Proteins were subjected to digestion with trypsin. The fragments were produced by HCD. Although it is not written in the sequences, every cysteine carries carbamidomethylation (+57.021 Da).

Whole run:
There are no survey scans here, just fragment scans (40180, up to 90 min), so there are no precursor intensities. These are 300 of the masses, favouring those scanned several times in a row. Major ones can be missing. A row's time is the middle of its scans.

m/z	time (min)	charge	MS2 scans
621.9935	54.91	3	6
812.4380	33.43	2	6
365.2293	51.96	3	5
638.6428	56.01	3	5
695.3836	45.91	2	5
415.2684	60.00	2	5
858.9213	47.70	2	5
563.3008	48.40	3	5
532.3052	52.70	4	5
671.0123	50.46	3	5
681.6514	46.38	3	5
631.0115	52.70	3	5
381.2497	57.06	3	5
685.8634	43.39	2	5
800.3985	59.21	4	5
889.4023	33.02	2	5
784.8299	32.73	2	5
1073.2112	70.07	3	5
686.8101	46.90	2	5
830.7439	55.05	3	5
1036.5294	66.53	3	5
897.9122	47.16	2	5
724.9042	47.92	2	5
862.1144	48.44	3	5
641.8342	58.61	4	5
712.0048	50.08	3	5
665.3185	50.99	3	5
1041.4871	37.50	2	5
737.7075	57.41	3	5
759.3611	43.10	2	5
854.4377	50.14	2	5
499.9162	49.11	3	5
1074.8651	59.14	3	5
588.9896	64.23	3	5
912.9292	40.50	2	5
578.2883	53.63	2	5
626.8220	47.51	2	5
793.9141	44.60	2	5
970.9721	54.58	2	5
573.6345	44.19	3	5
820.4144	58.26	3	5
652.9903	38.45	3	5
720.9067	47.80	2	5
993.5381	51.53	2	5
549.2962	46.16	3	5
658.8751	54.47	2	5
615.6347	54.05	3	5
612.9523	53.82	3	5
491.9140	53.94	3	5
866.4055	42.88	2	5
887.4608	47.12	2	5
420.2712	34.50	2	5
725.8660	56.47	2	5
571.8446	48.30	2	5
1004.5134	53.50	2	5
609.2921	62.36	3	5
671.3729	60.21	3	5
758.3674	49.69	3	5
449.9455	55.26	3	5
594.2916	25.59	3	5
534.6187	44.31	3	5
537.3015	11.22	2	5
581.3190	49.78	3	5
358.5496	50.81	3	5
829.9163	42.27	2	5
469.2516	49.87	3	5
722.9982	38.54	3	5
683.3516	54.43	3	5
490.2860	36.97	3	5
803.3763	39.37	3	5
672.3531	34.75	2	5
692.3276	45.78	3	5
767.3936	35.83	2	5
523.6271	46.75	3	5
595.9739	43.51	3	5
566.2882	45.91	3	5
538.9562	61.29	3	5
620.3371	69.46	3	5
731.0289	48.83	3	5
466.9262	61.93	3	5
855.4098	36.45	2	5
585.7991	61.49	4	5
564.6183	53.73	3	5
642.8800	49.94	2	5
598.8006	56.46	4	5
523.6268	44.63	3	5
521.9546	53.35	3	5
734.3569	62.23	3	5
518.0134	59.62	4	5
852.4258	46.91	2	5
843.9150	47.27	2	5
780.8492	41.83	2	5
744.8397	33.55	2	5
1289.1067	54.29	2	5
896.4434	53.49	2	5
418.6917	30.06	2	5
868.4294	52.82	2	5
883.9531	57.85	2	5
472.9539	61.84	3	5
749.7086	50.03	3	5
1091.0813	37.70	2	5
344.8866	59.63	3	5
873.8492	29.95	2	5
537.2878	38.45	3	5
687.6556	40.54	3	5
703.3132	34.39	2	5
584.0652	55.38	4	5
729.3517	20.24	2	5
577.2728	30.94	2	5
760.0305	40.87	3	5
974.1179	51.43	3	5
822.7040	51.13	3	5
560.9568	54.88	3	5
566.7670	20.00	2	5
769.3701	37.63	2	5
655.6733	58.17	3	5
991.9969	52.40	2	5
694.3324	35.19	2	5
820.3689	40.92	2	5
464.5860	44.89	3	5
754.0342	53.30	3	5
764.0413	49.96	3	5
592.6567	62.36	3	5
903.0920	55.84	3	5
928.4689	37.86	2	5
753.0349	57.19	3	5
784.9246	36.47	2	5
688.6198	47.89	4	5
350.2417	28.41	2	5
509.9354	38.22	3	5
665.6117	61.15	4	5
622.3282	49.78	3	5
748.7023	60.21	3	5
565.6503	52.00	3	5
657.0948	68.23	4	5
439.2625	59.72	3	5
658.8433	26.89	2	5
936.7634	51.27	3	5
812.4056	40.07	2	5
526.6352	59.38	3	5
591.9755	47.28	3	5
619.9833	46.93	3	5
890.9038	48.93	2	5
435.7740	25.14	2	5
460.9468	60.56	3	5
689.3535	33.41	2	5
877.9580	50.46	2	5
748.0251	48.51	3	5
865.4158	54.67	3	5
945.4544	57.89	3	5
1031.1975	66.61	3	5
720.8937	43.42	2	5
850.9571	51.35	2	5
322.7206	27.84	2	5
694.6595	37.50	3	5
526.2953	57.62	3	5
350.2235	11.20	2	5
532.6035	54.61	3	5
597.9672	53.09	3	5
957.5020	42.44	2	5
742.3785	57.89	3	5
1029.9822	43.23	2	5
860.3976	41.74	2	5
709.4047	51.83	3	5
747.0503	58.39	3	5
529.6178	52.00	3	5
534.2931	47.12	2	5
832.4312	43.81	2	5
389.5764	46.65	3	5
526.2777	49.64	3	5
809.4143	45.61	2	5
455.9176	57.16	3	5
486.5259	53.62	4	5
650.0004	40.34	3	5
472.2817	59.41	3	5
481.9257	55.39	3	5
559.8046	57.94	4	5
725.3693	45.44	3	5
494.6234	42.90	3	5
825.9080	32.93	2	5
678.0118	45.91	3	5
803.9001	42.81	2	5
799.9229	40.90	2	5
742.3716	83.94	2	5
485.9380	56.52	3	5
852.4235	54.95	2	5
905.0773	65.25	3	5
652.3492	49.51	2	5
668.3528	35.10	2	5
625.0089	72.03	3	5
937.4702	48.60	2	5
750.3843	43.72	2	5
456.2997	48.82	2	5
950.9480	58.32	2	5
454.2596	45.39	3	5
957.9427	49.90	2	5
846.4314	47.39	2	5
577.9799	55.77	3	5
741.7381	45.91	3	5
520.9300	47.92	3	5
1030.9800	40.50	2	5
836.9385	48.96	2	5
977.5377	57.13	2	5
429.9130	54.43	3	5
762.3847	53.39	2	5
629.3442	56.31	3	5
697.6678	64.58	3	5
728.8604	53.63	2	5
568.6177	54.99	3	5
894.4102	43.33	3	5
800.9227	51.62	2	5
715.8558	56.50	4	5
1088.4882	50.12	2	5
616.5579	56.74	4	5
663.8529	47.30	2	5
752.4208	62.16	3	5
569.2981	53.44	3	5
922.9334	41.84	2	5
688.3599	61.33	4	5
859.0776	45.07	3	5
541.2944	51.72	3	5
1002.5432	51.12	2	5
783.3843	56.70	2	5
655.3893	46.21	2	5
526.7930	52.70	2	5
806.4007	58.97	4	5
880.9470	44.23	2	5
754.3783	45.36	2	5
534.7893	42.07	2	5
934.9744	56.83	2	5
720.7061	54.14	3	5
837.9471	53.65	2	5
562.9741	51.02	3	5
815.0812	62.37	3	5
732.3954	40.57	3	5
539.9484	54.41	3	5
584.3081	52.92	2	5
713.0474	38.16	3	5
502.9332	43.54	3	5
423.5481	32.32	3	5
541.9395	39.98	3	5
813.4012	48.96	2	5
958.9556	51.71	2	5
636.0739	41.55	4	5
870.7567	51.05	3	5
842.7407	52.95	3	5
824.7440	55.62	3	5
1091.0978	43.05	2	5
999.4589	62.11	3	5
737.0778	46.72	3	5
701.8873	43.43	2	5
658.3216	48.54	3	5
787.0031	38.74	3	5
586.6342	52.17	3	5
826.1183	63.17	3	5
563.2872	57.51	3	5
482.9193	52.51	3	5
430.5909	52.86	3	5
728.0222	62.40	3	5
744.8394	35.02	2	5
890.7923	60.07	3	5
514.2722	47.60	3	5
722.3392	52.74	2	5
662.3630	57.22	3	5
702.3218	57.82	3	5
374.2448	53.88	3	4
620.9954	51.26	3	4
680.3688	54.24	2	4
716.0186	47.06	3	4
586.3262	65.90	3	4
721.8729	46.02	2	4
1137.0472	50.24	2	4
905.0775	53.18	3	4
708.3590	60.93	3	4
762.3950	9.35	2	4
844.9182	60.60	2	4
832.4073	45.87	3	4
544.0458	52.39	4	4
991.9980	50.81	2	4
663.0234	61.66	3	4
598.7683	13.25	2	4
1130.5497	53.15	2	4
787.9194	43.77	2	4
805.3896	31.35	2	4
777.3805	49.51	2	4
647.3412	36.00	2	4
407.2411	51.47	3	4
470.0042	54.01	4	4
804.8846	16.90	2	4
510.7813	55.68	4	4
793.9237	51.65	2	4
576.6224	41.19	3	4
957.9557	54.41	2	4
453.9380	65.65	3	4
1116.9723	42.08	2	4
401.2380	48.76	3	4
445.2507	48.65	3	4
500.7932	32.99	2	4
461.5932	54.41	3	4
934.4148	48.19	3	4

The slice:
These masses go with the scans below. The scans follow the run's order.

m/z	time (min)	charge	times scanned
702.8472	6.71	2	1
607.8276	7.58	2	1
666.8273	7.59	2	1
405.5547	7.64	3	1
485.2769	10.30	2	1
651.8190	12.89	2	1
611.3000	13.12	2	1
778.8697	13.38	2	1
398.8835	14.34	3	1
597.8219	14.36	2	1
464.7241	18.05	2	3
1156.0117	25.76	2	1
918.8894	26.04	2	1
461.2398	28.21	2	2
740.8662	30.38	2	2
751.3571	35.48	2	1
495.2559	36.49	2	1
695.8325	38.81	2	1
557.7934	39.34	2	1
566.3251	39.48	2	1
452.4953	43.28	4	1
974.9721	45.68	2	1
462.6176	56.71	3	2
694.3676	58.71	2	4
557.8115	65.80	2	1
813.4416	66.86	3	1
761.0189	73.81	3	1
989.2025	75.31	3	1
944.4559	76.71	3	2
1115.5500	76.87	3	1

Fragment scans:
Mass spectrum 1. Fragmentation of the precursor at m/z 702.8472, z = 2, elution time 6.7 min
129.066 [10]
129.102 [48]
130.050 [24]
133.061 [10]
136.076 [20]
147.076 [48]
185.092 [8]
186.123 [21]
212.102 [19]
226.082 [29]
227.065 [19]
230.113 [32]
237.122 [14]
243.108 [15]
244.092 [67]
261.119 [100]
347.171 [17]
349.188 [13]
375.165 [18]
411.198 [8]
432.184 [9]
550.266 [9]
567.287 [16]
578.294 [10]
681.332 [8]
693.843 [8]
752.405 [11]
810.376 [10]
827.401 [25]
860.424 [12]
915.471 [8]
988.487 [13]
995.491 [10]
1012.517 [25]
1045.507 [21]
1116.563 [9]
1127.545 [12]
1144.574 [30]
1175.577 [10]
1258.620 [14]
Sequence: GATYGKPANQGVNQ 99%
Peaks accounted for: b2+ = 129.07; y1-NH3+ = 130.05; Y immonium = 136.08; y1+ = 147.08; int(GK) = 186.12; b3-H2O+ = 212.10; b3+ = 230.11; y2-H2O+ = 243.11; y2-NH3+ = 244.09; y2+ = 261.12; int(YGK) = 349.19; b4-H2O+ = 375.17; int(PANQ) = 411.20; b5-H2O+ = 432.18; int(PANQGV) = 567.29; b6+ = 578.29; precursor-H2O++ = 693.84; y8-NH3+ = 810.38; y8+ = 827.40; b9+ = 860.42; b10+ = 988.49; y10-NH3+ = 995.49; y10+ = 1012.52; b11+ = 1045.51; b12-NH3+ = 1127.55; b12+ = 1144.57; y11+ = 1175.58; b13+ = 1258.62

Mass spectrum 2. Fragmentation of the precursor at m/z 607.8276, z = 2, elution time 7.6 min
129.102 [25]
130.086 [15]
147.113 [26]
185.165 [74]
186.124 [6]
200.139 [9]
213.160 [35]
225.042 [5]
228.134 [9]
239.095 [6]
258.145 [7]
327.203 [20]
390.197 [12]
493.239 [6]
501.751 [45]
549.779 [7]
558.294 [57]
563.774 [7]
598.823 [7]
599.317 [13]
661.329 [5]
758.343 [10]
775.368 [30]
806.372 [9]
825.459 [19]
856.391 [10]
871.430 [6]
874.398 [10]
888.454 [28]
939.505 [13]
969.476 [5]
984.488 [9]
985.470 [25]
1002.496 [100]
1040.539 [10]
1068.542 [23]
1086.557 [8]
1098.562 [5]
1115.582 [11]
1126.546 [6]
Sequence: VLNINRDNEK 99%
Peaks accounted for: y1-H2O+ = 129.10; y1-NH3+ = 130.09; y1+ = 147.11; a2+ = 185.17; int(LN-CO) = 200.14; b2+ = 213.16; int(LN) = 228.13; y2-H2O+ = 258.15; b3+ = 327.20; y3+ = 390.20; y8-NH3++ = 493.24; y8++ = 501.75; y9-NH3++ = 549.78; y9++ = 558.29; precursor-H2O++ = 598.82; precursor-NH3++ = 599.32; y5+ = 661.33; y6-NH3+ = 758.34; y6+ = 775.37; b7+ = 825.46; y7-NH3+ = 871.43; y7+ = 888.45; b8+ = 939.51; y8-H2O+ = 984.49; y8-NH3+ = 985.47; y8+ = 1002.50; b9+ = 1068.54; y9-NH3+ = 1098.56; y9+ = 1115.58

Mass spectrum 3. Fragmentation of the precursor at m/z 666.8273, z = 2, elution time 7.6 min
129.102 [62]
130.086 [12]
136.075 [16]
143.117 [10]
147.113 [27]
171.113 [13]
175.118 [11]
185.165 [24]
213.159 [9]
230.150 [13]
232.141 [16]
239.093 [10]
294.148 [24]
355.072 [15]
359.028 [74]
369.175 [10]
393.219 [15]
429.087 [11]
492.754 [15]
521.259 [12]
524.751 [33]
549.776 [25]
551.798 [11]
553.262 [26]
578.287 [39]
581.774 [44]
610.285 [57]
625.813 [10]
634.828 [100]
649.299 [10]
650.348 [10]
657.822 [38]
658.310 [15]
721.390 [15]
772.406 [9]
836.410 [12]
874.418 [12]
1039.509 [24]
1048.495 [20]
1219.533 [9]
Sequence: LGGGPDDAKEVM(ox)K 99%
Peaks accounted for: y1-H2O+ = 129.10; y1-NH3+ = 130.09; a2+ = 143.12; y1+ = 147.11; b2+ = 171.11; y2-CH4SO+ = 230.15; y2+ = 294.15; y3+ = 393.22; y9-CH4SO++ = 492.75; y9++ = 524.75; y11-CH4SO++ = 549.78; y10++ = 553.26; y12-CH4SO++ = 578.29; y11++ = 581.77; y12++ = 610.29; precursor-CH4SO++ = 634.83; y5+ = 650.35; precursor-H2O++ = 657.82; precursor-NH3++ = 658.31; y6+ = 721.39; y7+ = 836.41; b11+ = 1039.51; y9+ = 1048.50

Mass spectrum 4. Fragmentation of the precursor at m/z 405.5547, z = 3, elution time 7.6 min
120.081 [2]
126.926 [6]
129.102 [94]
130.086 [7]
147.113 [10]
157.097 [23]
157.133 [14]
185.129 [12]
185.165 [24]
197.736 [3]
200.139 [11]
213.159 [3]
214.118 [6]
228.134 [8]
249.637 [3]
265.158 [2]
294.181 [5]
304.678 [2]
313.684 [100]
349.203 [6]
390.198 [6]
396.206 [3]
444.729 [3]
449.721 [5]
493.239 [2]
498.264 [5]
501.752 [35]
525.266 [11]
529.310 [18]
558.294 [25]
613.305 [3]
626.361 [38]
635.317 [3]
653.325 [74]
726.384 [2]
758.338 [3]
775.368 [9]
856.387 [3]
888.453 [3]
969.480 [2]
The same neutral mass as scan 2, at another charge and at about the same time. The peaks in common include that scan's b2+, y1+, y3+, y6+, y7+, y8++ and y9++.
Sequence: VLNINRDNEK 99%
Peaks accounted for: y1-H2O+ = 129.10; y1-NH3+ = 130.09; y1+ = 147.11; a2+ = 185.17; b2+ = 213.16; y3+ = 390.20; y7++ = 444.73; y8-NH3++ = 493.24; y8++ = 501.75; y9++ = 558.29; y6-NH3+ = 758.34; y6+ = 775.37; y7+ = 888.45

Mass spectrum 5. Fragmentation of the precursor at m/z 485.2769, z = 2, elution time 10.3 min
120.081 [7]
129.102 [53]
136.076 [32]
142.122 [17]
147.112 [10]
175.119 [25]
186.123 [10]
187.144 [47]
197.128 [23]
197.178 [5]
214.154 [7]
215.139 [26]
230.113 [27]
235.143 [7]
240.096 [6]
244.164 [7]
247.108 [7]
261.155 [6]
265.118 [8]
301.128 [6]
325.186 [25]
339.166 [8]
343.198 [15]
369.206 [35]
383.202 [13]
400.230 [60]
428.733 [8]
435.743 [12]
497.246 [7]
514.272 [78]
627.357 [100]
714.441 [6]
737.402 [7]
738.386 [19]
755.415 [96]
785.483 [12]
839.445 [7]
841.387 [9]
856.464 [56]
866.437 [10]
Sequence: ITQINPQR 99%
Peaks accounted for: y1+ = 175.12; a2+ = 187.14; b2-H2O+ = 197.13; b2+ = 215.14; int(TQ) = 230.11; b3-H2O+ = 325.19; b3+ = 343.20; y3-NH3+ = 383.20; y3+ = 400.23; y7++ = 428.73; y4-NH3+ = 497.25; y4+ = 514.27; y5+ = 627.36; y6-NH3+ = 738.39; y6+ = 755.42; y7+ = 856.46

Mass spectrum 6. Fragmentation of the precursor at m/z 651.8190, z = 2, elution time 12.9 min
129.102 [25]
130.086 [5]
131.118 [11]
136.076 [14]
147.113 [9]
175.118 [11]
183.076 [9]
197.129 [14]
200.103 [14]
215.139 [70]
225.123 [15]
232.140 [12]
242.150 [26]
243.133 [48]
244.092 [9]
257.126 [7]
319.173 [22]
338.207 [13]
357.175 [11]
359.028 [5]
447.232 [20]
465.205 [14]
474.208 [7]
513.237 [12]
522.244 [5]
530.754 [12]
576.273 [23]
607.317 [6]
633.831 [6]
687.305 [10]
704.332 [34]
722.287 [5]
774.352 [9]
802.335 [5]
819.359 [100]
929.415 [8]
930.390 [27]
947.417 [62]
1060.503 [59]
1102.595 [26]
Sequence: EILQDQEQSGR 99%
Peaks accounted for: y1+ = 175.12; a2+ = 215.14; b2-H2O+ = 225.12; y2+ = 232.14; int(LQ) = 242.15; b2+ = 243.13; int(QD) = 244.09; y3+ = 319.17; b3-H2O+ = 338.21; int(LQD) = 357.18; y4+ = 447.23; y8-H2O++ = 465.21; y8++ = 474.21; y9-NH3++ = 522.24; y9++ = 530.75; y5+ = 576.27; y6-NH3+ = 687.31; y6+ = 704.33; y7-NH3+ = 802.34; y7+ = 819.36; y8-H2O+ = 929.42; y8-NH3+ = 930.39; y8+ = 947.42; y9+ = 1060.50

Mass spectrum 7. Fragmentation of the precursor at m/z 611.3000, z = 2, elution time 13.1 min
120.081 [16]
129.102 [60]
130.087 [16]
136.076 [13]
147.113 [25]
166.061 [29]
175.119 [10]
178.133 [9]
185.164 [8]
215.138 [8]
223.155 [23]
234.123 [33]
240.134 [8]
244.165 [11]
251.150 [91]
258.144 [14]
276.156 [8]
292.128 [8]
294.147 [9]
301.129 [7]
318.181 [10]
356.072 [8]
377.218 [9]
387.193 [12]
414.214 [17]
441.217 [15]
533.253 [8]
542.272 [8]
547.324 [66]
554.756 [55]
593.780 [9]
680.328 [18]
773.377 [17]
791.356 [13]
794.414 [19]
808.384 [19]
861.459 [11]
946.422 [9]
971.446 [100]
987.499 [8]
Sequence: LHYQFQEEK 99%
Peaks accounted for: F immonium = 120.08; y1-H2O+ = 129.10; y1-NH3+ = 130.09; Y immonium = 136.08; y1+ = 147.11; a2+ = 223.16; b2+ = 251.15; y2-H2O+ = 258.14; y2+ = 276.16; int(YQ) = 292.13; int(HY) = 301.13; b3+ = 414.21; y4+ = 533.25; b4+ = 542.27; y8++ = 554.76; y5+ = 680.33; y6-NH3+ = 791.36; y6+ = 808.38; y7+ = 971.45

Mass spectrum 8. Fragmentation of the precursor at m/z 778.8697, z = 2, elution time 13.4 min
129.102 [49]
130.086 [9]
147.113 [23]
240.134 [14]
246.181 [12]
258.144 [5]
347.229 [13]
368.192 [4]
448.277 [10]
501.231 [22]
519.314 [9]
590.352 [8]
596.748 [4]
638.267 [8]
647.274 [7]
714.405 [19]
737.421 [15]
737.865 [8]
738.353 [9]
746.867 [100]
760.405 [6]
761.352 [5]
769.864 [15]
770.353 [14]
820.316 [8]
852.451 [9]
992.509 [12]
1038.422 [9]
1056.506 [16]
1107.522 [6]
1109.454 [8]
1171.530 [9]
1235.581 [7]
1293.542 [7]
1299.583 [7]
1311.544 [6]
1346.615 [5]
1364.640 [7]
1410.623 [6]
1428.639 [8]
Sequence: KEQDGM(ox)DFAATTVK 99%
Peaks accounted for: y1-H2O+ = 129.10; y1-NH3+ = 130.09; y1+ = 147.11; b2-H2O+ = 240.13; y2+ = 246.18; b2+ = 258.14; y3+ = 347.23; b3-H2O+ = 368.19; y4+ = 448.28; b4+ = 501.23; y5+ = 519.31; y6+ = 590.35; b11-H2O++ = 596.75; b12-H2O++ = 647.27; y7+ = 737.42; precursor-CH4SO++ = 746.87; precursor-H2O++ = 769.86; precursor-NH3++ = 770.35; b7+ = 820.32; y8+ = 852.45; y10-CH4SO+ = 992.51; b9+ = 1038.42; y10+ = 1056.51; b10+ = 1109.45; y11+ = 1171.53; b12-H2O+ = 1293.54; y12+ = 1299.58; b12+ = 1311.54; b13-CH4SO+ = 1346.62; y13-CH4SO+ = 1364.64; b13+ = 1410.62; y13+ = 1428.64

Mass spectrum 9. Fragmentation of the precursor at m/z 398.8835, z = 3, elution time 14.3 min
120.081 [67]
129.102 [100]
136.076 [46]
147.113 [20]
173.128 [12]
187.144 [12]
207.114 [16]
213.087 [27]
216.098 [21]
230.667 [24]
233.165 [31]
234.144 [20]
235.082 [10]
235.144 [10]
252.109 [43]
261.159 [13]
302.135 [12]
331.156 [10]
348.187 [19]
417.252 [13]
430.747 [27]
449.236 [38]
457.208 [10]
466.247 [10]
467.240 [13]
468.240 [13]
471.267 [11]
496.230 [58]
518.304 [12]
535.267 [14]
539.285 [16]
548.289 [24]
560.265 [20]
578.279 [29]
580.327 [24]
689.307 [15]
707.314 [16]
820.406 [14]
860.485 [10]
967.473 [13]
Sequence: VKFLEETNSK 99%
Peaks accounted for: F immonium = 120.08; y1-H2O+ = 129.10; y1+ = 147.11; y2+ = 234.14; y3+ = 348.19; y4+ = 449.24; y9-H2O++ = 539.29; y9++ = 548.29; y5-H2O+ = 560.27; y5+ = 578.28; y6-H2O+ = 689.31; y7+ = 820.41; y8+ = 967.47

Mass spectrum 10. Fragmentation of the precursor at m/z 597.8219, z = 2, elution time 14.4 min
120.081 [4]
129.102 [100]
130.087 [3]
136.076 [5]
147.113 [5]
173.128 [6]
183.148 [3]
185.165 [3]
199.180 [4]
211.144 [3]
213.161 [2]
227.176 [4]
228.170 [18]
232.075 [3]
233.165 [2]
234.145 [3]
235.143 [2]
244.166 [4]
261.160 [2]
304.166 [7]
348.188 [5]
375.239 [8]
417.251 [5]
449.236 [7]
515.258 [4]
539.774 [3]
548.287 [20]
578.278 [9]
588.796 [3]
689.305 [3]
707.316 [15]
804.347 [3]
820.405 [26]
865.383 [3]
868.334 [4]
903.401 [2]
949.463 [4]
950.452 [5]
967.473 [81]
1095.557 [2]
The same neutral mass as scan 9, at another charge and at about the same time. Recurring here: scan 9's y1+, y2+, y3+, y4+, y5+, y7+, y8+ and y9++.
Sequence: VKFLEETNSK 99%
Peaks accounted for: F immonium = 120.08; y1-H2O+ = 129.10; y1-NH3+ = 130.09; y1+ = 147.11; b2-NH3+ = 211.14; b2+ = 228.17; int(FL-CO) = 233.17; y2+ = 234.15; int(FL) = 261.16; y3+ = 348.19; b3+ = 375.24; y4+ = 449.24; y9-NH3++ = 539.77; y9++ = 548.29; y5+ = 578.28; y6-H2O+ = 689.31; y6+ = 707.32; y7+ = 820.41; y8-H2O+ = 949.46; y8-NH3+ = 950.45; y8+ = 967.47

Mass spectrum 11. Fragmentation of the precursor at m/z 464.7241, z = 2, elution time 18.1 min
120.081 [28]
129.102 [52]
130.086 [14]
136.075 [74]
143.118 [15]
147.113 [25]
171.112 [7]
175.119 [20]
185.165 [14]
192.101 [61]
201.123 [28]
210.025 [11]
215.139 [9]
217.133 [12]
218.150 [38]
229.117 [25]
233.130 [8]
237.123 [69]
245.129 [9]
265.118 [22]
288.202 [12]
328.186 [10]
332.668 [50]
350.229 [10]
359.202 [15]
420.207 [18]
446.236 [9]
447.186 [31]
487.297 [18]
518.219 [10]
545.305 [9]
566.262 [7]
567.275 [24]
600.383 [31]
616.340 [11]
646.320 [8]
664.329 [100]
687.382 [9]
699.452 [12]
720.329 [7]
Sequence: YTPFSDAK 99%
Peaks accounted for: F immonium = 120.08; y1-H2O+ = 129.10; y1-NH3+ = 130.09; Y immonium = 136.08; y1+ = 147.11; y2-NH3+ = 201.12; int(PF-CO) = 217.13; y2+ = 218.15; a2+ = 237.12; int(PF) = 245.13; b2+ = 265.12; y6++ = 332.67; y4+ = 420.21; int(PFSD) = 447.19; int(PFSDA) = 518.22; y5+ = 567.28; y6-H2O+ = 646.32; y6+ = 664.33

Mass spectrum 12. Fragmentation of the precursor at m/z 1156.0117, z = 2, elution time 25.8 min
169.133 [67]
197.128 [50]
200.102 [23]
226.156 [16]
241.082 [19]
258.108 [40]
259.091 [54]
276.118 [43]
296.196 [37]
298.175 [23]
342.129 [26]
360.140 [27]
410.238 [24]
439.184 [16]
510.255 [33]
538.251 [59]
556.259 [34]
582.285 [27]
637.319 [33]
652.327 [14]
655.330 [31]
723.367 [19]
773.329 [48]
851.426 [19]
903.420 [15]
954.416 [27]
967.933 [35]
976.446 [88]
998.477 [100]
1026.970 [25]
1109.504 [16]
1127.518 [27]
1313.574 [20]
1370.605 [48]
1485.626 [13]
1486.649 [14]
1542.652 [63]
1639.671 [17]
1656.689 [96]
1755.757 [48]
Sequence: EETPVVNGDGGEEPKPEEAAQE 99%
Peaks accounted for: int(PV-CO) = 169.13; int(PV) = 197.13; int(AQ) = 200.10; int(PK) = 226.16; b2-H2O+ = 241.08; y2-H2O+ = 258.11; b2+ = 259.09; y2+ = 276.12; int(PVV) = 296.20; int(TPV) = 298.18; b3-H2O+ = 342.13; b3+ = 360.14; int(PVVN) = 410.24; b4-H2O+ = 439.18; b5-H2O+ = 538.25; b5+ = 556.26; int(PVVNGD) = 582.29; b6-H2O+ = 637.32; int(PKPEEA) = 652.33; b6+ = 655.33; y7+ = 773.33; y19-NH3++ = 967.93; y19++ = 976.45; y9+ = 998.48; y20++ = 1026.97; y10-H2O+ = 1109.50; y10+ = 1127.52; y13+ = 1370.61; y14+ = 1485.63; y15+ = 1542.65; y16-NH3+ = 1639.67; y16+ = 1656.69; y17+ = 1755.76

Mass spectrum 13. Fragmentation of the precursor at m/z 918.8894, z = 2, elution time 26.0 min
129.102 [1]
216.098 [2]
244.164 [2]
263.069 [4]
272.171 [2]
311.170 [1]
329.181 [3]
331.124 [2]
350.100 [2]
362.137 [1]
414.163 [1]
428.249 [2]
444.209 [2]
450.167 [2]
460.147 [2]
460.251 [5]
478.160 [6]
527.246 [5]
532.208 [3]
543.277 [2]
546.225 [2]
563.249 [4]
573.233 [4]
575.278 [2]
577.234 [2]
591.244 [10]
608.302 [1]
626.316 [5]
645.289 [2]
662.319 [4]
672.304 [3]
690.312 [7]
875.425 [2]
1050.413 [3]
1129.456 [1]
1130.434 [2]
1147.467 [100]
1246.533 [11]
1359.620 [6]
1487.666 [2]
Sequence: M(ox)DSGALVPGCEEDTSPR 99%
Peaks accounted for: int(SGA) = 216.10; b2+ = 263.07; y2+ = 272.17; int(SGAL) = 329.18; int(DSGA) = 331.12; b3+ = 350.10; b5-CH4SO+ = 414.16; a5+ = 450.17; b5-H2O+ = 460.15; y4+ = 460.25; b5+ = 478.16; b6-CH4SO+ = 527.25; a6+ = 563.25; b6-H2O+ = 573.23; y5+ = 575.28; b6+ = 591.24; b7-CH4SO+ = 626.32; a7+ = 662.32; b7-H2O+ = 672.30; b7+ = 690.31; y9+ = 1050.41; y10-H2O+ = 1129.46; y10-NH3+ = 1130.43; y10+ = 1147.47; y11+ = 1246.53; y12+ = 1359.62; y14+ = 1487.67

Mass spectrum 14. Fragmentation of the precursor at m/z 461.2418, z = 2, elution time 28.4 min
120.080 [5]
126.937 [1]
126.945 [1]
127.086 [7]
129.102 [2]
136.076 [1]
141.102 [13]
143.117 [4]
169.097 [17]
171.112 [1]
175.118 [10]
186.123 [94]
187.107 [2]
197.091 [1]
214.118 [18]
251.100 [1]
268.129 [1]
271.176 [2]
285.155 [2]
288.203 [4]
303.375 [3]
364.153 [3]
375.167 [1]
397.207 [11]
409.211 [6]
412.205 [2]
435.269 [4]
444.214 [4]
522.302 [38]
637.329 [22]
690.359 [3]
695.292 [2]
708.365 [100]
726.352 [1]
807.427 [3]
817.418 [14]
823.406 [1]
Sequence: NVADSFIR 99%
Peaks accounted for: F immonium = 120.08; int(VA-CO) = 143.12; int(VA) = 171.11; y1+ = 175.12; a2+ = 186.12; b2-NH3+ = 197.09; b2+ = 214.12; b3-NH3+ = 268.13; y2-NH3+ = 271.18; b3+ = 285.16; y2+ = 288.20; y3+ = 435.27; y4+ = 522.30; y5+ = 637.33; y6-H2O+ = 690.36; y6+ = 708.37; y7+ = 807.43

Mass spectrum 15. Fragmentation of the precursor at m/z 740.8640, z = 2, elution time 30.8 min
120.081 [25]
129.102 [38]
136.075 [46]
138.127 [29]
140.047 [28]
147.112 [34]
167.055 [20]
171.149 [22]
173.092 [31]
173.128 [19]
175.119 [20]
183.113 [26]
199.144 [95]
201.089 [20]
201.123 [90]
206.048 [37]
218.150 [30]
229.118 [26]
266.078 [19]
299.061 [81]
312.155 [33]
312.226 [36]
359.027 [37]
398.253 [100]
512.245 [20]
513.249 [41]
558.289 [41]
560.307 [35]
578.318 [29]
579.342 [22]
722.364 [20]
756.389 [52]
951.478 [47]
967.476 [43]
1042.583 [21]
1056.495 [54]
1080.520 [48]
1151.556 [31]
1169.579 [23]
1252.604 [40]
Sequence: EVTAEDEQTFLAK 99%
Peaks accounted for: F immonium = 120.08; y1-H2O+ = 129.10; y1+ = 147.11; a2+ = 201.12; y2+ = 218.15; b2+ = 229.12; b3-H2O+ = 312.16; y8+ = 951.48; y9+ = 1080.52; y10+ = 1151.56; y11+ = 1252.60

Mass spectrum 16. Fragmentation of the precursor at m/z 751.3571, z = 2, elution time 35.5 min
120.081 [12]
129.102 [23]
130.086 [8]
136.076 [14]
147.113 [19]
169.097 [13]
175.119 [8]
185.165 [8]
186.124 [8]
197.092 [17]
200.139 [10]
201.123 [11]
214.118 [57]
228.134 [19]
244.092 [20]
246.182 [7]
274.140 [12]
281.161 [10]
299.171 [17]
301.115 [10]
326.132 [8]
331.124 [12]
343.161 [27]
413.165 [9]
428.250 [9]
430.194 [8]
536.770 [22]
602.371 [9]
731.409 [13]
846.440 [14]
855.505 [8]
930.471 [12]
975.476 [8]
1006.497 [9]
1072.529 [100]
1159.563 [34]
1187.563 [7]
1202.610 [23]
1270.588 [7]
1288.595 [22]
Sequence: VNESPEDEGWLVK 90%
Peaks accounted for: y1-H2O+ = 129.10; y1-NH3+ = 130.09; y1+ = 147.11; a2+ = 186.12; b2-NH3+ = 197.09; b2+ = 214.12; int(NE) = 244.09; y2+ = 246.18; b3-NH3+ = 326.13; int(NES) = 331.12; b3+ = 343.16; b4-NH3+ = 413.17; b4+ = 430.19; y9++ = 536.77; y5+ = 602.37; y6+ = 731.41; y7+ = 846.44; y8+ = 975.48; y9+ = 1072.53; y10+ = 1159.56; y11-H2O+ = 1270.59; y11+ = 1288.60

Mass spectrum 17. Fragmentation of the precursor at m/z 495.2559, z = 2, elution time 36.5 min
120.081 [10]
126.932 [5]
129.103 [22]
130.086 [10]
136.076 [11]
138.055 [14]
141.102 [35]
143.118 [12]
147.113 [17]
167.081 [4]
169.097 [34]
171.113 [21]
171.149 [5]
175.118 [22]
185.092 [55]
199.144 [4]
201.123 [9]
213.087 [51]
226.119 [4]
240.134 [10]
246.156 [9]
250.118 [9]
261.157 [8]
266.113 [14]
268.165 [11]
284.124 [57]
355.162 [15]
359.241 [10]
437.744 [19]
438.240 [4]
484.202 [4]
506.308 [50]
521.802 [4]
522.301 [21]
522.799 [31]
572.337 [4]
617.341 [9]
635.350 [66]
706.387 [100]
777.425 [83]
Sequence: DPAAEFLAR 99%
Peaks accounted for: F immonium = 120.08; int(PA-CO) = 141.10; int(PA) = 169.10; y1+ = 175.12; a2+ = 185.09; b2+ = 213.09; int(PAA) = 240.13; y2+ = 246.16; int(FL) = 261.16; b3-H2O+ = 266.11; b3+ = 284.12; b4+ = 355.16; y3+ = 359.24; y8++ = 437.74; b5+ = 484.20; y4+ = 506.31; y5-H2O+ = 617.34; y5+ = 635.35; y6+ = 706.39; y7+ = 777.43

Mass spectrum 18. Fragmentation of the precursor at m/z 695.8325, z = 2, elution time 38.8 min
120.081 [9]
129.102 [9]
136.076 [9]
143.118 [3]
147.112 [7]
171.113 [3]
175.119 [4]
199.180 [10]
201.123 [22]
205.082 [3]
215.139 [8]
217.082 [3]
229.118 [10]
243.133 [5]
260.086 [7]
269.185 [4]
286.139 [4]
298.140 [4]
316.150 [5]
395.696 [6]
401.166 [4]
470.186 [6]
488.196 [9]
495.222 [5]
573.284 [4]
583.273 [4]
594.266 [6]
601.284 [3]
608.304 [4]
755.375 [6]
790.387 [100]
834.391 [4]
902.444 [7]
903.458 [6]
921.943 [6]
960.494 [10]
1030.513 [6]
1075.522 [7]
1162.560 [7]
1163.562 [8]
Sequence: DLSDGLPVTCASR 99%
Peaks accounted for: int(GL-CO) = 143.12; int(GL) = 171.11; y1+ = 175.12; a2+ = 201.12; b2+ = 229.12; int(SDG) = 260.09; int(DGL) = 286.14; b3-H2O+ = 298.14; b3+ = 316.15; y7++ = 395.70; b5-H2O+ = 470.19; b5+ = 488.20; a6+ = 573.28; b6-H2O+ = 583.27; y5+ = 594.27; b6+ = 601.28; y7+ = 790.39; y8+ = 903.46; y9+ = 960.49; y10+ = 1075.52; y11+ = 1162.56; y11+ isotope = 1163.56

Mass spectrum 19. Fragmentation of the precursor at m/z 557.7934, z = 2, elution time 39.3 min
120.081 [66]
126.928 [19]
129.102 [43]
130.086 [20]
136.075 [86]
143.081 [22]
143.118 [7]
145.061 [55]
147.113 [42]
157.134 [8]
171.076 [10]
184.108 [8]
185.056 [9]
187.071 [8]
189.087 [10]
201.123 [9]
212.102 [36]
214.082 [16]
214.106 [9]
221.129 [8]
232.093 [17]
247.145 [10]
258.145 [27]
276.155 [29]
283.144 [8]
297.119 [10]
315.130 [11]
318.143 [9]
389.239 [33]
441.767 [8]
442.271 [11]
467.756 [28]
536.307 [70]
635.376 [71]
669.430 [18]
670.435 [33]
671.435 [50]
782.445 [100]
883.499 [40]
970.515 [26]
Sequence: SGSTFVFLEK 99%
Peaks accounted for: F immonium = 120.08; y1-H2O+ = 129.10; y1-NH3+ = 130.09; b2+ = 145.06; y1+ = 147.11; int(ST-H2O) = 171.08; int(ST) = 189.09; b3-H2O+ = 214.08; b3+ = 232.09; int(FV) = 247.15; y2-H2O+ = 258.15; y2+ = 276.16; b4-H2O+ = 315.13; y3+ = 389.24; y4+ = 536.31; y5+ = 635.38; y6+ = 782.45; y7+ = 883.50; y8+ = 970.52

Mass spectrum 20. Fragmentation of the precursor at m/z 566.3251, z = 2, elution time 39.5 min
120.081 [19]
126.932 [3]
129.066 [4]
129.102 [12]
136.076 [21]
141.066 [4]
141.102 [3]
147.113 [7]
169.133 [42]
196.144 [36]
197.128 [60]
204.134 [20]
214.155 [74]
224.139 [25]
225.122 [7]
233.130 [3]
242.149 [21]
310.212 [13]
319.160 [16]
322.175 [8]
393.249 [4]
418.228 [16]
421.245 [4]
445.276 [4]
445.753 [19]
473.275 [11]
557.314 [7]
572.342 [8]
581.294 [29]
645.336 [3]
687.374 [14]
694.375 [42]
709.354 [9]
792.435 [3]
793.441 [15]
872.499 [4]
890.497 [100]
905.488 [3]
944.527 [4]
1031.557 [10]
Sequence: QLPVLYVDGK 99%
Peaks accounted for: y1-H2O+ = 129.10; Y immonium = 136.08; y1+ = 147.11; int(PV-CO) = 169.13; int(PV) = 197.13; y2+ = 204.13; a2+ = 214.16; b2-H2O+ = 224.14; b2-NH3+ = 225.12; b2+ = 242.15; int(LPV) = 310.21; y3+ = 319.16; b3-NH3+ = 322.18; y4+ = 418.23; b4-NH3+ = 421.25; y8++ = 445.75; int(PVLY) = 473.28; precursor-H2O++ = 557.31; int(PVLYV) = 572.34; y5+ = 581.29; int(PVLYVD) = 687.37; y6+ = 694.38; y7+ = 793.44; y8+ = 890.50

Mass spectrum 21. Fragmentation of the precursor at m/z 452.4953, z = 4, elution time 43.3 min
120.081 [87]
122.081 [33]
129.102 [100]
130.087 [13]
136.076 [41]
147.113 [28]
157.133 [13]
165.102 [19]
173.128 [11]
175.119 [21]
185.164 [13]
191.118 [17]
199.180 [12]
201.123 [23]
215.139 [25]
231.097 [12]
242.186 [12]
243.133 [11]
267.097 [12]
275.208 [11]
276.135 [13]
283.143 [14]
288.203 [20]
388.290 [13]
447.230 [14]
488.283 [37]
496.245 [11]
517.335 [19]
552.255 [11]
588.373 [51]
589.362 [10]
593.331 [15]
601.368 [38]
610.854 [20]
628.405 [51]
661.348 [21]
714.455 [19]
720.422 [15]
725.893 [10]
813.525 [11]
Sequence: QDITEYKNQVAELKK 99%
Peaks accounted for: y1-H2O+ = 129.10; y1-NH3+ = 130.09; Y immonium = 136.08; y1+ = 147.11; y2+ = 275.21; y3+ = 388.29; y4+ = 517.34; b9-NH3++ = 552.26; y5+ = 588.37; y10++ = 610.85; y12++ = 725.89

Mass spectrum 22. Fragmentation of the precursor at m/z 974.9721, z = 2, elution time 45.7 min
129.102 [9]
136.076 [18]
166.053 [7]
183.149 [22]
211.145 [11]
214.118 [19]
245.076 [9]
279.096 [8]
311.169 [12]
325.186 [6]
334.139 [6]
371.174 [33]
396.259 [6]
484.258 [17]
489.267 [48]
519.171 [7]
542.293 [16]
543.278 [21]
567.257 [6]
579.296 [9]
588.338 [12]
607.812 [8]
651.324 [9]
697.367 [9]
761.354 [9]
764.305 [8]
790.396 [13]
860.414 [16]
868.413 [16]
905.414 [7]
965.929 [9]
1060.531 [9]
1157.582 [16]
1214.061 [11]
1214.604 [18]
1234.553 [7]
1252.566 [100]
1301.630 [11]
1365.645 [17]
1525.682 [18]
Sequence: VNPICLPSYDSDVPTGSK 99%
Peaks accounted for: y1-H2O+ = 129.10; Y immonium = 136.08; int(PI-CO) = 183.15; int(PI) = 211.15; b2+ = 214.12; int(YD) = 279.10; b3+ = 311.17; int(NPI) = 325.19; int(PIC) = 371.17; int(PICL) = 484.26; y5+ = 489.27; b5-NH3+ = 567.26; y6+ = 588.34; b6+ = 697.37; y8+ = 790.40; y16++ = 868.41; y9+ = 905.41; y12-H2O+ = 1234.55; y12+ = 1252.57; y13+ = 1365.65; y14+ = 1525.68

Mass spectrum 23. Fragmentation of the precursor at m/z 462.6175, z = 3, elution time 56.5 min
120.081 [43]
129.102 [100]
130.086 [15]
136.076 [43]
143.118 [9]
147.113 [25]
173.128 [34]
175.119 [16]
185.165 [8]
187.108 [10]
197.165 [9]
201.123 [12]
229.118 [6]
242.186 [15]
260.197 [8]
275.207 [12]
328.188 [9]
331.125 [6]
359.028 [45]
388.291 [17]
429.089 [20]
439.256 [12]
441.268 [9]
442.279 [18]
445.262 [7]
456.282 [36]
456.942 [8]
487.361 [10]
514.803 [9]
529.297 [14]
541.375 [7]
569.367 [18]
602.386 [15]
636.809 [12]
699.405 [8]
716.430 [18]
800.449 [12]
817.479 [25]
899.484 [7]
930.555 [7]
Sequence: KLDVITNDVLKK 99%
Peaks accounted for: y1-H2O+ = 129.10; y1-NH3+ = 130.09; y1+ = 147.11; b2+ = 242.19; y2+ = 275.21; int(LDV) = 328.19; int(TND) = 331.13; y3+ = 388.29; b4-NH3+ = 439.26; int(LDVI) = 441.27; b4+ = 456.28; precursor-NH3+++ = 456.94; y4+ = 487.36; a5+ = 541.38; b5+ = 569.37; y5+ = 602.39; y6-NH3+ = 699.41; y6+ = 716.43; y7-NH3+ = 800.45; y7+ = 817.48; b8+ = 899.48; y8+ = 930.56

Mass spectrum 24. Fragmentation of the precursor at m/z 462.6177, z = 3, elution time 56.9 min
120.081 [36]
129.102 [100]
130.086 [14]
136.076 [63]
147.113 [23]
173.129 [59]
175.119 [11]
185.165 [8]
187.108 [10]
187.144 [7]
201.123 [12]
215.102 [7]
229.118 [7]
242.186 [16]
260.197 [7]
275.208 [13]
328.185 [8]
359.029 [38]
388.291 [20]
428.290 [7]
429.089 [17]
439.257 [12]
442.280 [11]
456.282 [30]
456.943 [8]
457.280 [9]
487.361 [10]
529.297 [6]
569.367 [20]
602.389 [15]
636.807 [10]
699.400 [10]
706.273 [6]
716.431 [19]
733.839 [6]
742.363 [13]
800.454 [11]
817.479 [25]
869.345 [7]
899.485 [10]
The same precursor as scan 23 and at about the same time. The peaks in common include scan 23's b8+, y1+, y2+, y3+, y4+, y5+, y6+ and y7+.
Sequence: KLDVITNDVLKK 99%
Peaks accounted for: y1-H2O+ = 129.10; y1-NH3+ = 130.09; y1+ = 147.11; b2+ = 242.19; y2+ = 275.21; int(LDV) = 328.19; y3+ = 388.29; a4+ = 428.29; b4-NH3+ = 439.26; b4+ = 456.28; precursor-NH3+++ = 456.94; precursor-NH3+++ isotope = 457.28; y4+ = 487.36; b5+ = 569.37; y5+ = 602.39; y6-NH3+ = 699.40; y6+ = 716.43; y7-NH3+ = 800.45; y7+ = 817.48; b8+ = 899.49

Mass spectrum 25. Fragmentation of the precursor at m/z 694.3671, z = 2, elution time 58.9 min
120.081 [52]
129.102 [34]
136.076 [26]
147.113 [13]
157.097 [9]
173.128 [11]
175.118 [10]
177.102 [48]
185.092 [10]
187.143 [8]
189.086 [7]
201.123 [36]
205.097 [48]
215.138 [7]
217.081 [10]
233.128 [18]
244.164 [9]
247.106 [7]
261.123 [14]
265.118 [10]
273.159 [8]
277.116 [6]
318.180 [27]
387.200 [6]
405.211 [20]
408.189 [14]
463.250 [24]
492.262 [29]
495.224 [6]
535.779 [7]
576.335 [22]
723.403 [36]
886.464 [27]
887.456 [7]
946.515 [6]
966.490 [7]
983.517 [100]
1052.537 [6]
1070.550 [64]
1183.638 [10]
Sequence: GFISPYFINTTK 99%
Peaks accounted for: F immonium = 120.08; y1-H2O+ = 129.10; Y immonium = 136.08; y1+ = 147.11; int(SP-CO) = 157.10; int(IS-CO) = 173.13; a2+ = 177.10; int(SP) = 185.09; int(IS) = 201.12; b2+ = 205.10; int(PY-CO) = 233.13; int(PY) = 261.12; b3+ = 318.18; b4-H2O+ = 387.20; b4+ = 405.21; int(PYF) = 408.19; y4+ = 463.25; y8++ = 492.26; int(SPYF) = 495.22; y9++ = 535.78; y5+ = 576.34; y6+ = 723.40; y7+ = 886.46; y8-NH3+ = 966.49; y8+ = 983.52; y9-H2O+ = 1052.54; y9+ = 1070.55; y10+ = 1183.64

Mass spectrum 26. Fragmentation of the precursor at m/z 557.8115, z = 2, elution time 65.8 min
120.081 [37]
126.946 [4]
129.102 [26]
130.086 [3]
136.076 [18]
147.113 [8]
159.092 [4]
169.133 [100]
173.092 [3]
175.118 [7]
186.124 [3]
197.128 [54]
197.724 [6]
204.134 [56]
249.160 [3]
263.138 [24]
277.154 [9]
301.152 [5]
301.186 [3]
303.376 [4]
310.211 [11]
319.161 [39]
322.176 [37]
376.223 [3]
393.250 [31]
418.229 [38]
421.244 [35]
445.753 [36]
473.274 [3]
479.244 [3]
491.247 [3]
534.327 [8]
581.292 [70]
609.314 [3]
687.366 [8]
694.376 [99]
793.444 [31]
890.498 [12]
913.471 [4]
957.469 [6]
Relative to scan 20, this peptide measures about 17.03 Da lighter. The peaks in common include that scan's y2+, y3+, y4+, y5+, y6+, y7+, y8+ and y8++.
Sequence: (pyro)-QLPVLYVDGK 99%
Peaks accounted for: y1-H2O+ = 129.10; y1-NH3+ = 130.09; Y immonium = 136.08; y1+ = 147.11; y2-H2O+ = 186.12; a2+ = 197.13; y2+ = 204.13; int(LY-CO) = 249.16; int(YV) = 263.14; int(LY) = 277.15; y3-H2O+ = 301.15; int(LPV) = 310.21; y3+ = 319.16; b3+ = 322.18; int(VLY) = 376.22; a4+ = 393.25; y4+ = 418.23; b4+ = 421.24; y8++ = 445.75; int(PVLY) = 473.27; int(LYVD) = 491.25; b5+ = 534.33; y5+ = 581.29; int(PVLYVD) = 687.37; y6+ = 694.38; y7+ = 793.44; y8+ = 890.50

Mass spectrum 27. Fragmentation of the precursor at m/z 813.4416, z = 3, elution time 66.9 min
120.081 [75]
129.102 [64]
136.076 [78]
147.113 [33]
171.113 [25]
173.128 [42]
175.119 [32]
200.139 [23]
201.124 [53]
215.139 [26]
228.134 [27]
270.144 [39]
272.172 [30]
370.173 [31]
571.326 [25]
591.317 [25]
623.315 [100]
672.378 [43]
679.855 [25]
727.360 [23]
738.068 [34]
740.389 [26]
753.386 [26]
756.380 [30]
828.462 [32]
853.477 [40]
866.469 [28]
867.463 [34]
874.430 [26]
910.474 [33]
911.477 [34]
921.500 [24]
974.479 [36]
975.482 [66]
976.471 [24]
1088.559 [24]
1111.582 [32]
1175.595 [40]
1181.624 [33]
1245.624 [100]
Sequence: GGLPSNASVLAILPM(ox)TLDTPGNRK 90%
Peaks accounted for: y1-H2O+ = 129.10; y1+ = 147.11; a3+ = 200.14; b3+ = 228.13; int(PSNA) = 370.17; y5+ = 571.33; y11-CH4SO++ = 591.32; y11++ = 623.32; y6+ = 672.38; y12++ = 679.86; y15++ = 828.46; y17++ = 921.50; y11-CH4SO+ = 1181.62; y11+ = 1245.62

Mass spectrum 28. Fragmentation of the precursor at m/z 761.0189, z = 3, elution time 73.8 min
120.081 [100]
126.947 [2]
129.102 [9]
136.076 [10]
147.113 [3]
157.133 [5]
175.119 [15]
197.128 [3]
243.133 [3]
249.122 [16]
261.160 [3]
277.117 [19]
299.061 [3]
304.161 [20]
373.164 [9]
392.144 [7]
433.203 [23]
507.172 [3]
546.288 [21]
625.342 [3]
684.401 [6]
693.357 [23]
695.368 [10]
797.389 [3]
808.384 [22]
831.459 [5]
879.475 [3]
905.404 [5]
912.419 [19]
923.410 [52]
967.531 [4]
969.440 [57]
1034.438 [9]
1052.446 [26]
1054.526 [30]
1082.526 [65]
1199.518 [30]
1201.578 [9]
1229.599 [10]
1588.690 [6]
Sequence: (pyro)-QLPFRGDDGIFEDDFIEER 99%
Peaks accounted for: F immonium = 120.08; y1+ = 175.12; a2+ = 197.13; int(IE) = 243.13; int(FE-CO) = 249.12; int(IF) = 261.16; int(FE) = 277.12; y2+ = 304.16; int(FED) = 392.14; y3+ = 433.20; int(FEDD) = 507.17; y4+ = 546.29; b5+ = 625.34; y5+ = 693.36; b7+ = 797.39; y6+ = 808.38; y7-H2O+ = 905.40; b8+ = 912.42; y7+ = 923.41; b9+ = 969.44; y8-H2O+ = 1034.44; y8+ = 1052.45; a10+ = 1054.53; b10+ = 1082.53; y9+ = 1199.52; b11+ = 1229.60; b14+ = 1588.69

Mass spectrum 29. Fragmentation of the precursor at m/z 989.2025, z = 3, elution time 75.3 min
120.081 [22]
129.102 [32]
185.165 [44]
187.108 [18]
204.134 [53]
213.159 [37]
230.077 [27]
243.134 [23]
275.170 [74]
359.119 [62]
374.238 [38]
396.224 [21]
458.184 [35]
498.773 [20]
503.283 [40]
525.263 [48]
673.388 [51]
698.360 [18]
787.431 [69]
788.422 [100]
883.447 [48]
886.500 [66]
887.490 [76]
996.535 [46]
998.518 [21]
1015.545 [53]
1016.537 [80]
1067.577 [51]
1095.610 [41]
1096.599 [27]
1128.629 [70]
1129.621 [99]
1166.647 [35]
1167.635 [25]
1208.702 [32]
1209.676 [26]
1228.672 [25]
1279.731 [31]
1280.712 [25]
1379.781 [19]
Sequence: LVPGGLAESTGLLAVNDEVLEVN(deam)GIEVAGK selected as M+1 55%; LVPGGLAESTGLLAVNDEVLEVNGIEVAGK selected as M+2 25%; LVPGGLAESTGLLAVN(deam)DEVLEVNGIEVAGK selected as M+1 10%
The 1 Da shift has two readings: isotope or deamidation.
Fragments explained for the first candidate: y1-H2O+ = 129.10; a2+ = 185.17; y2-NH3+ = 187.11; y2+ = 204.13; b2+ = 213.16; int(ND) = 230.08; int(LE) = 243.13; y3+ = 275.17; int(NDE) = 359.12; y4+ = 374.24; int(PGGLA) = 396.22; y5+ = 503.28; y7+ = 673.39; y8+ = 788.42; y9+ = 887.49; y10-H2O+ = 998.52; y10+ = 1016.54; b12+ = 1095.61; y11+ = 1129.62; b13+ = 1208.70; y12+ = 1228.67; b14+ = 1279.73

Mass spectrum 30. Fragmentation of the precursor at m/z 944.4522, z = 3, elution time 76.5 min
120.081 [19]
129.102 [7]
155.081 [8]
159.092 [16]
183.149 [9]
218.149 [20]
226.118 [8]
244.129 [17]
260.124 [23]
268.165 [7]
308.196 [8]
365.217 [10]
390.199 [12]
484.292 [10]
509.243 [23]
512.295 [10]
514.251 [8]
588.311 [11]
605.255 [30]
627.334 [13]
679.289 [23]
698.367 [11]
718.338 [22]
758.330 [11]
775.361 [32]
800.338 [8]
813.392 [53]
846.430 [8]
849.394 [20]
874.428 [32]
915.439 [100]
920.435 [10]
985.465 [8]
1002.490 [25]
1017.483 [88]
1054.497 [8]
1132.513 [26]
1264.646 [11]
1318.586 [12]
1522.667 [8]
Sequence: AFE(me)NELGVQPPLGFWDPAGLSSDGDAK 45%; AFENE(me)LGVQPPLGFWDPAGLSSDGDAK 45%
These differ only in where the modification sits.
Fragments explained for the first candidate: F immonium = 120.08; y1-H2O+ = 129.10; W immonium = 159.09; y2+ = 218.15; int(QP) = 226.12; int(PLG) = 268.17; int(PPL) = 308.20; int(PPLG) = 365.22; y4+ = 390.20; y11++ = 509.24; b5+ = 605.26; y7+ = 679.29; int(PPLGFW) = 698.37; b6+ = 718.34; b7-NH3+ = 758.33; b7+ = 775.36; a8+ = 846.43; y9+ = 849.39; b8+ = 874.43; y18++ = 915.44; y10+ = 920.44; b9-NH3+ = 985.47; b9+ = 1002.49; y11+ = 1017.48; y12+ = 1132.51; y13+ = 1318.59; y15+ = 1522.67

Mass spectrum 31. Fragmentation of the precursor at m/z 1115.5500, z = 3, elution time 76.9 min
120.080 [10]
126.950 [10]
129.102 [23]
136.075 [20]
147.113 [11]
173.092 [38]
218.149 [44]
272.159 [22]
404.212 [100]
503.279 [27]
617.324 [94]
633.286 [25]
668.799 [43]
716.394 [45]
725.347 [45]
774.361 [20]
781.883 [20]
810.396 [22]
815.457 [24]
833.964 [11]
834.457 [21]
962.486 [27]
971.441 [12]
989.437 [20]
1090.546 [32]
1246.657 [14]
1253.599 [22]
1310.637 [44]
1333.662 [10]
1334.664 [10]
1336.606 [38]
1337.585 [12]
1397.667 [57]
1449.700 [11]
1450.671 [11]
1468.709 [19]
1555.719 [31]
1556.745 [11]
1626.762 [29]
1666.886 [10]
Sequence: TAVTSDQAGSAFEALLGVASASGYQM(ox)VVNVGEAK 99%
Peaks accounted for: F immonium = 120.08; y1-H2O+ = 129.10; Y immonium = 136.08; y1+ = 147.11; b2+ = 173.09; y2+ = 218.15; b3+ = 272.16; y4+ = 404.21; y5+ = 503.28; y6+ = 617.32; y7+ = 716.39; b8+ = 774.36; y8+ = 815.46; y9+ = 962.49; b11-H2O+ = 971.44; b11+ = 989.44; y10+ = 1090.55; y11+ = 1253.60; y12+ = 1310.64; y13-CH4SO+ = 1333.66; y13-CH4SO+ isotope = 1334.66; b14+ = 1336.61; y13+ = 1397.67; b15+ = 1449.70; y14-H2O+ = 1450.67; y14+ = 1468.71; y15+ = 1555.72; y16+ = 1626.76

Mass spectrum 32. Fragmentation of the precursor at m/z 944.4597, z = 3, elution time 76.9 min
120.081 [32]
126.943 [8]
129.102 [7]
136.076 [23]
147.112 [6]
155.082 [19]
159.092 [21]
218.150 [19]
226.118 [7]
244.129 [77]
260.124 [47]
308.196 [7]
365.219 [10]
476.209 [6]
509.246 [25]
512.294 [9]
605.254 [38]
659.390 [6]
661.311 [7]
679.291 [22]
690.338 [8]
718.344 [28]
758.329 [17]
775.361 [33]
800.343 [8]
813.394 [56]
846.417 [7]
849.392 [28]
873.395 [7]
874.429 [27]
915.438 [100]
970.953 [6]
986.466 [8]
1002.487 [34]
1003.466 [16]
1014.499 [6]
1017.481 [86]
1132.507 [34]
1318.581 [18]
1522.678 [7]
Sequence: AFE(me)NELGVQPPLGFWDPAGLSSDGDAK 70%; AFENE(me)LGVQPPLGFWDPAGLSSDGDAK 15%
These differ only in where the modification sits.
Fragments explained for the first candidate: F immonium = 120.08; y1-H2O+ = 129.10; y1+ = 147.11; W immonium = 159.09; y2+ = 218.15; int(QP) = 226.12; int(PPL) = 308.20; int(PPLG) = 365.22; b4+ = 476.21; y11++ = 509.25; b5+ = 605.25; y7+ = 679.29; b6+ = 718.34; b7-NH3+ = 758.33; b7+ = 775.36; y9+ = 849.39; b8+ = 874.43; y18++ = 915.44; y19-NH3++ = 970.95; b9+ = 1002.49; y11+ = 1017.48; y12+ = 1132.51; y13+ = 1318.58; y15+ = 1522.68

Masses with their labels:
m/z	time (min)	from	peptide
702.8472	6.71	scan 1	GATYGKPANQGVNQ
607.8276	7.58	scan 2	VLNINRDNEK
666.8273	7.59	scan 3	LGGGPDDAKEVM(ox)K
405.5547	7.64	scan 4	VLNINRDNEK
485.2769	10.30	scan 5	ITQINPQR
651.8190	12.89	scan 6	EILQDQEQSGR
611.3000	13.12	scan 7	LHYQFQEEK
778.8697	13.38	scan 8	KEQDGM(ox)DFAATTVK
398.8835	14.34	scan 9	VKFLEETNSK
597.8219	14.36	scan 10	VKFLEETNSK
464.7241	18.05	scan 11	YTPFSDAK
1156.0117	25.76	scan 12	EETPVVNGDGGEEPKPEEAAQE
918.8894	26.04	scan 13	M(ox)DSGALVPGCEEDTSPR
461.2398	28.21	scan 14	NVADSFIR
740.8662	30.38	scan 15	EVTAEDEQTFLAK
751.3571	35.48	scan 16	VNESPEDEGWLVK
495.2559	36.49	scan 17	DPAAEFLAR
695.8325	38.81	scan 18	DLSDGLPVTCASR
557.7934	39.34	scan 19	SGSTFVFLEK
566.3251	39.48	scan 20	QLPVLYVDGK
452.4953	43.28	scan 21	QDITEYKNQVAELKK
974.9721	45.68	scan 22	VNPICLPSYDSDVPTGSK
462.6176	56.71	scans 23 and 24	KLDVITNDVLKK
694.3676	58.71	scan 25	GFISPYFINTTK
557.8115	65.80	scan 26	(pyro)-QLPVLYVDGK
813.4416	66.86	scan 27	GGLPSNASVLAILPM(ox)TLDTPGNRK
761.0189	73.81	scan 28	(pyro)-QLPFRGDDGIFEDDFIEER
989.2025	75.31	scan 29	LVPGGLAESTGLLAVNDEVLEVN(deam)GIEVAGK selected as M+1 (uncertain)
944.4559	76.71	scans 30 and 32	AFE(me)NELGVQPPLGFWDPAGLSSDGDAK (site uncertain)
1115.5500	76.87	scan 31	TAVTSDQAGSAFEALLGVASASGYQM(ox)VVNVGEAK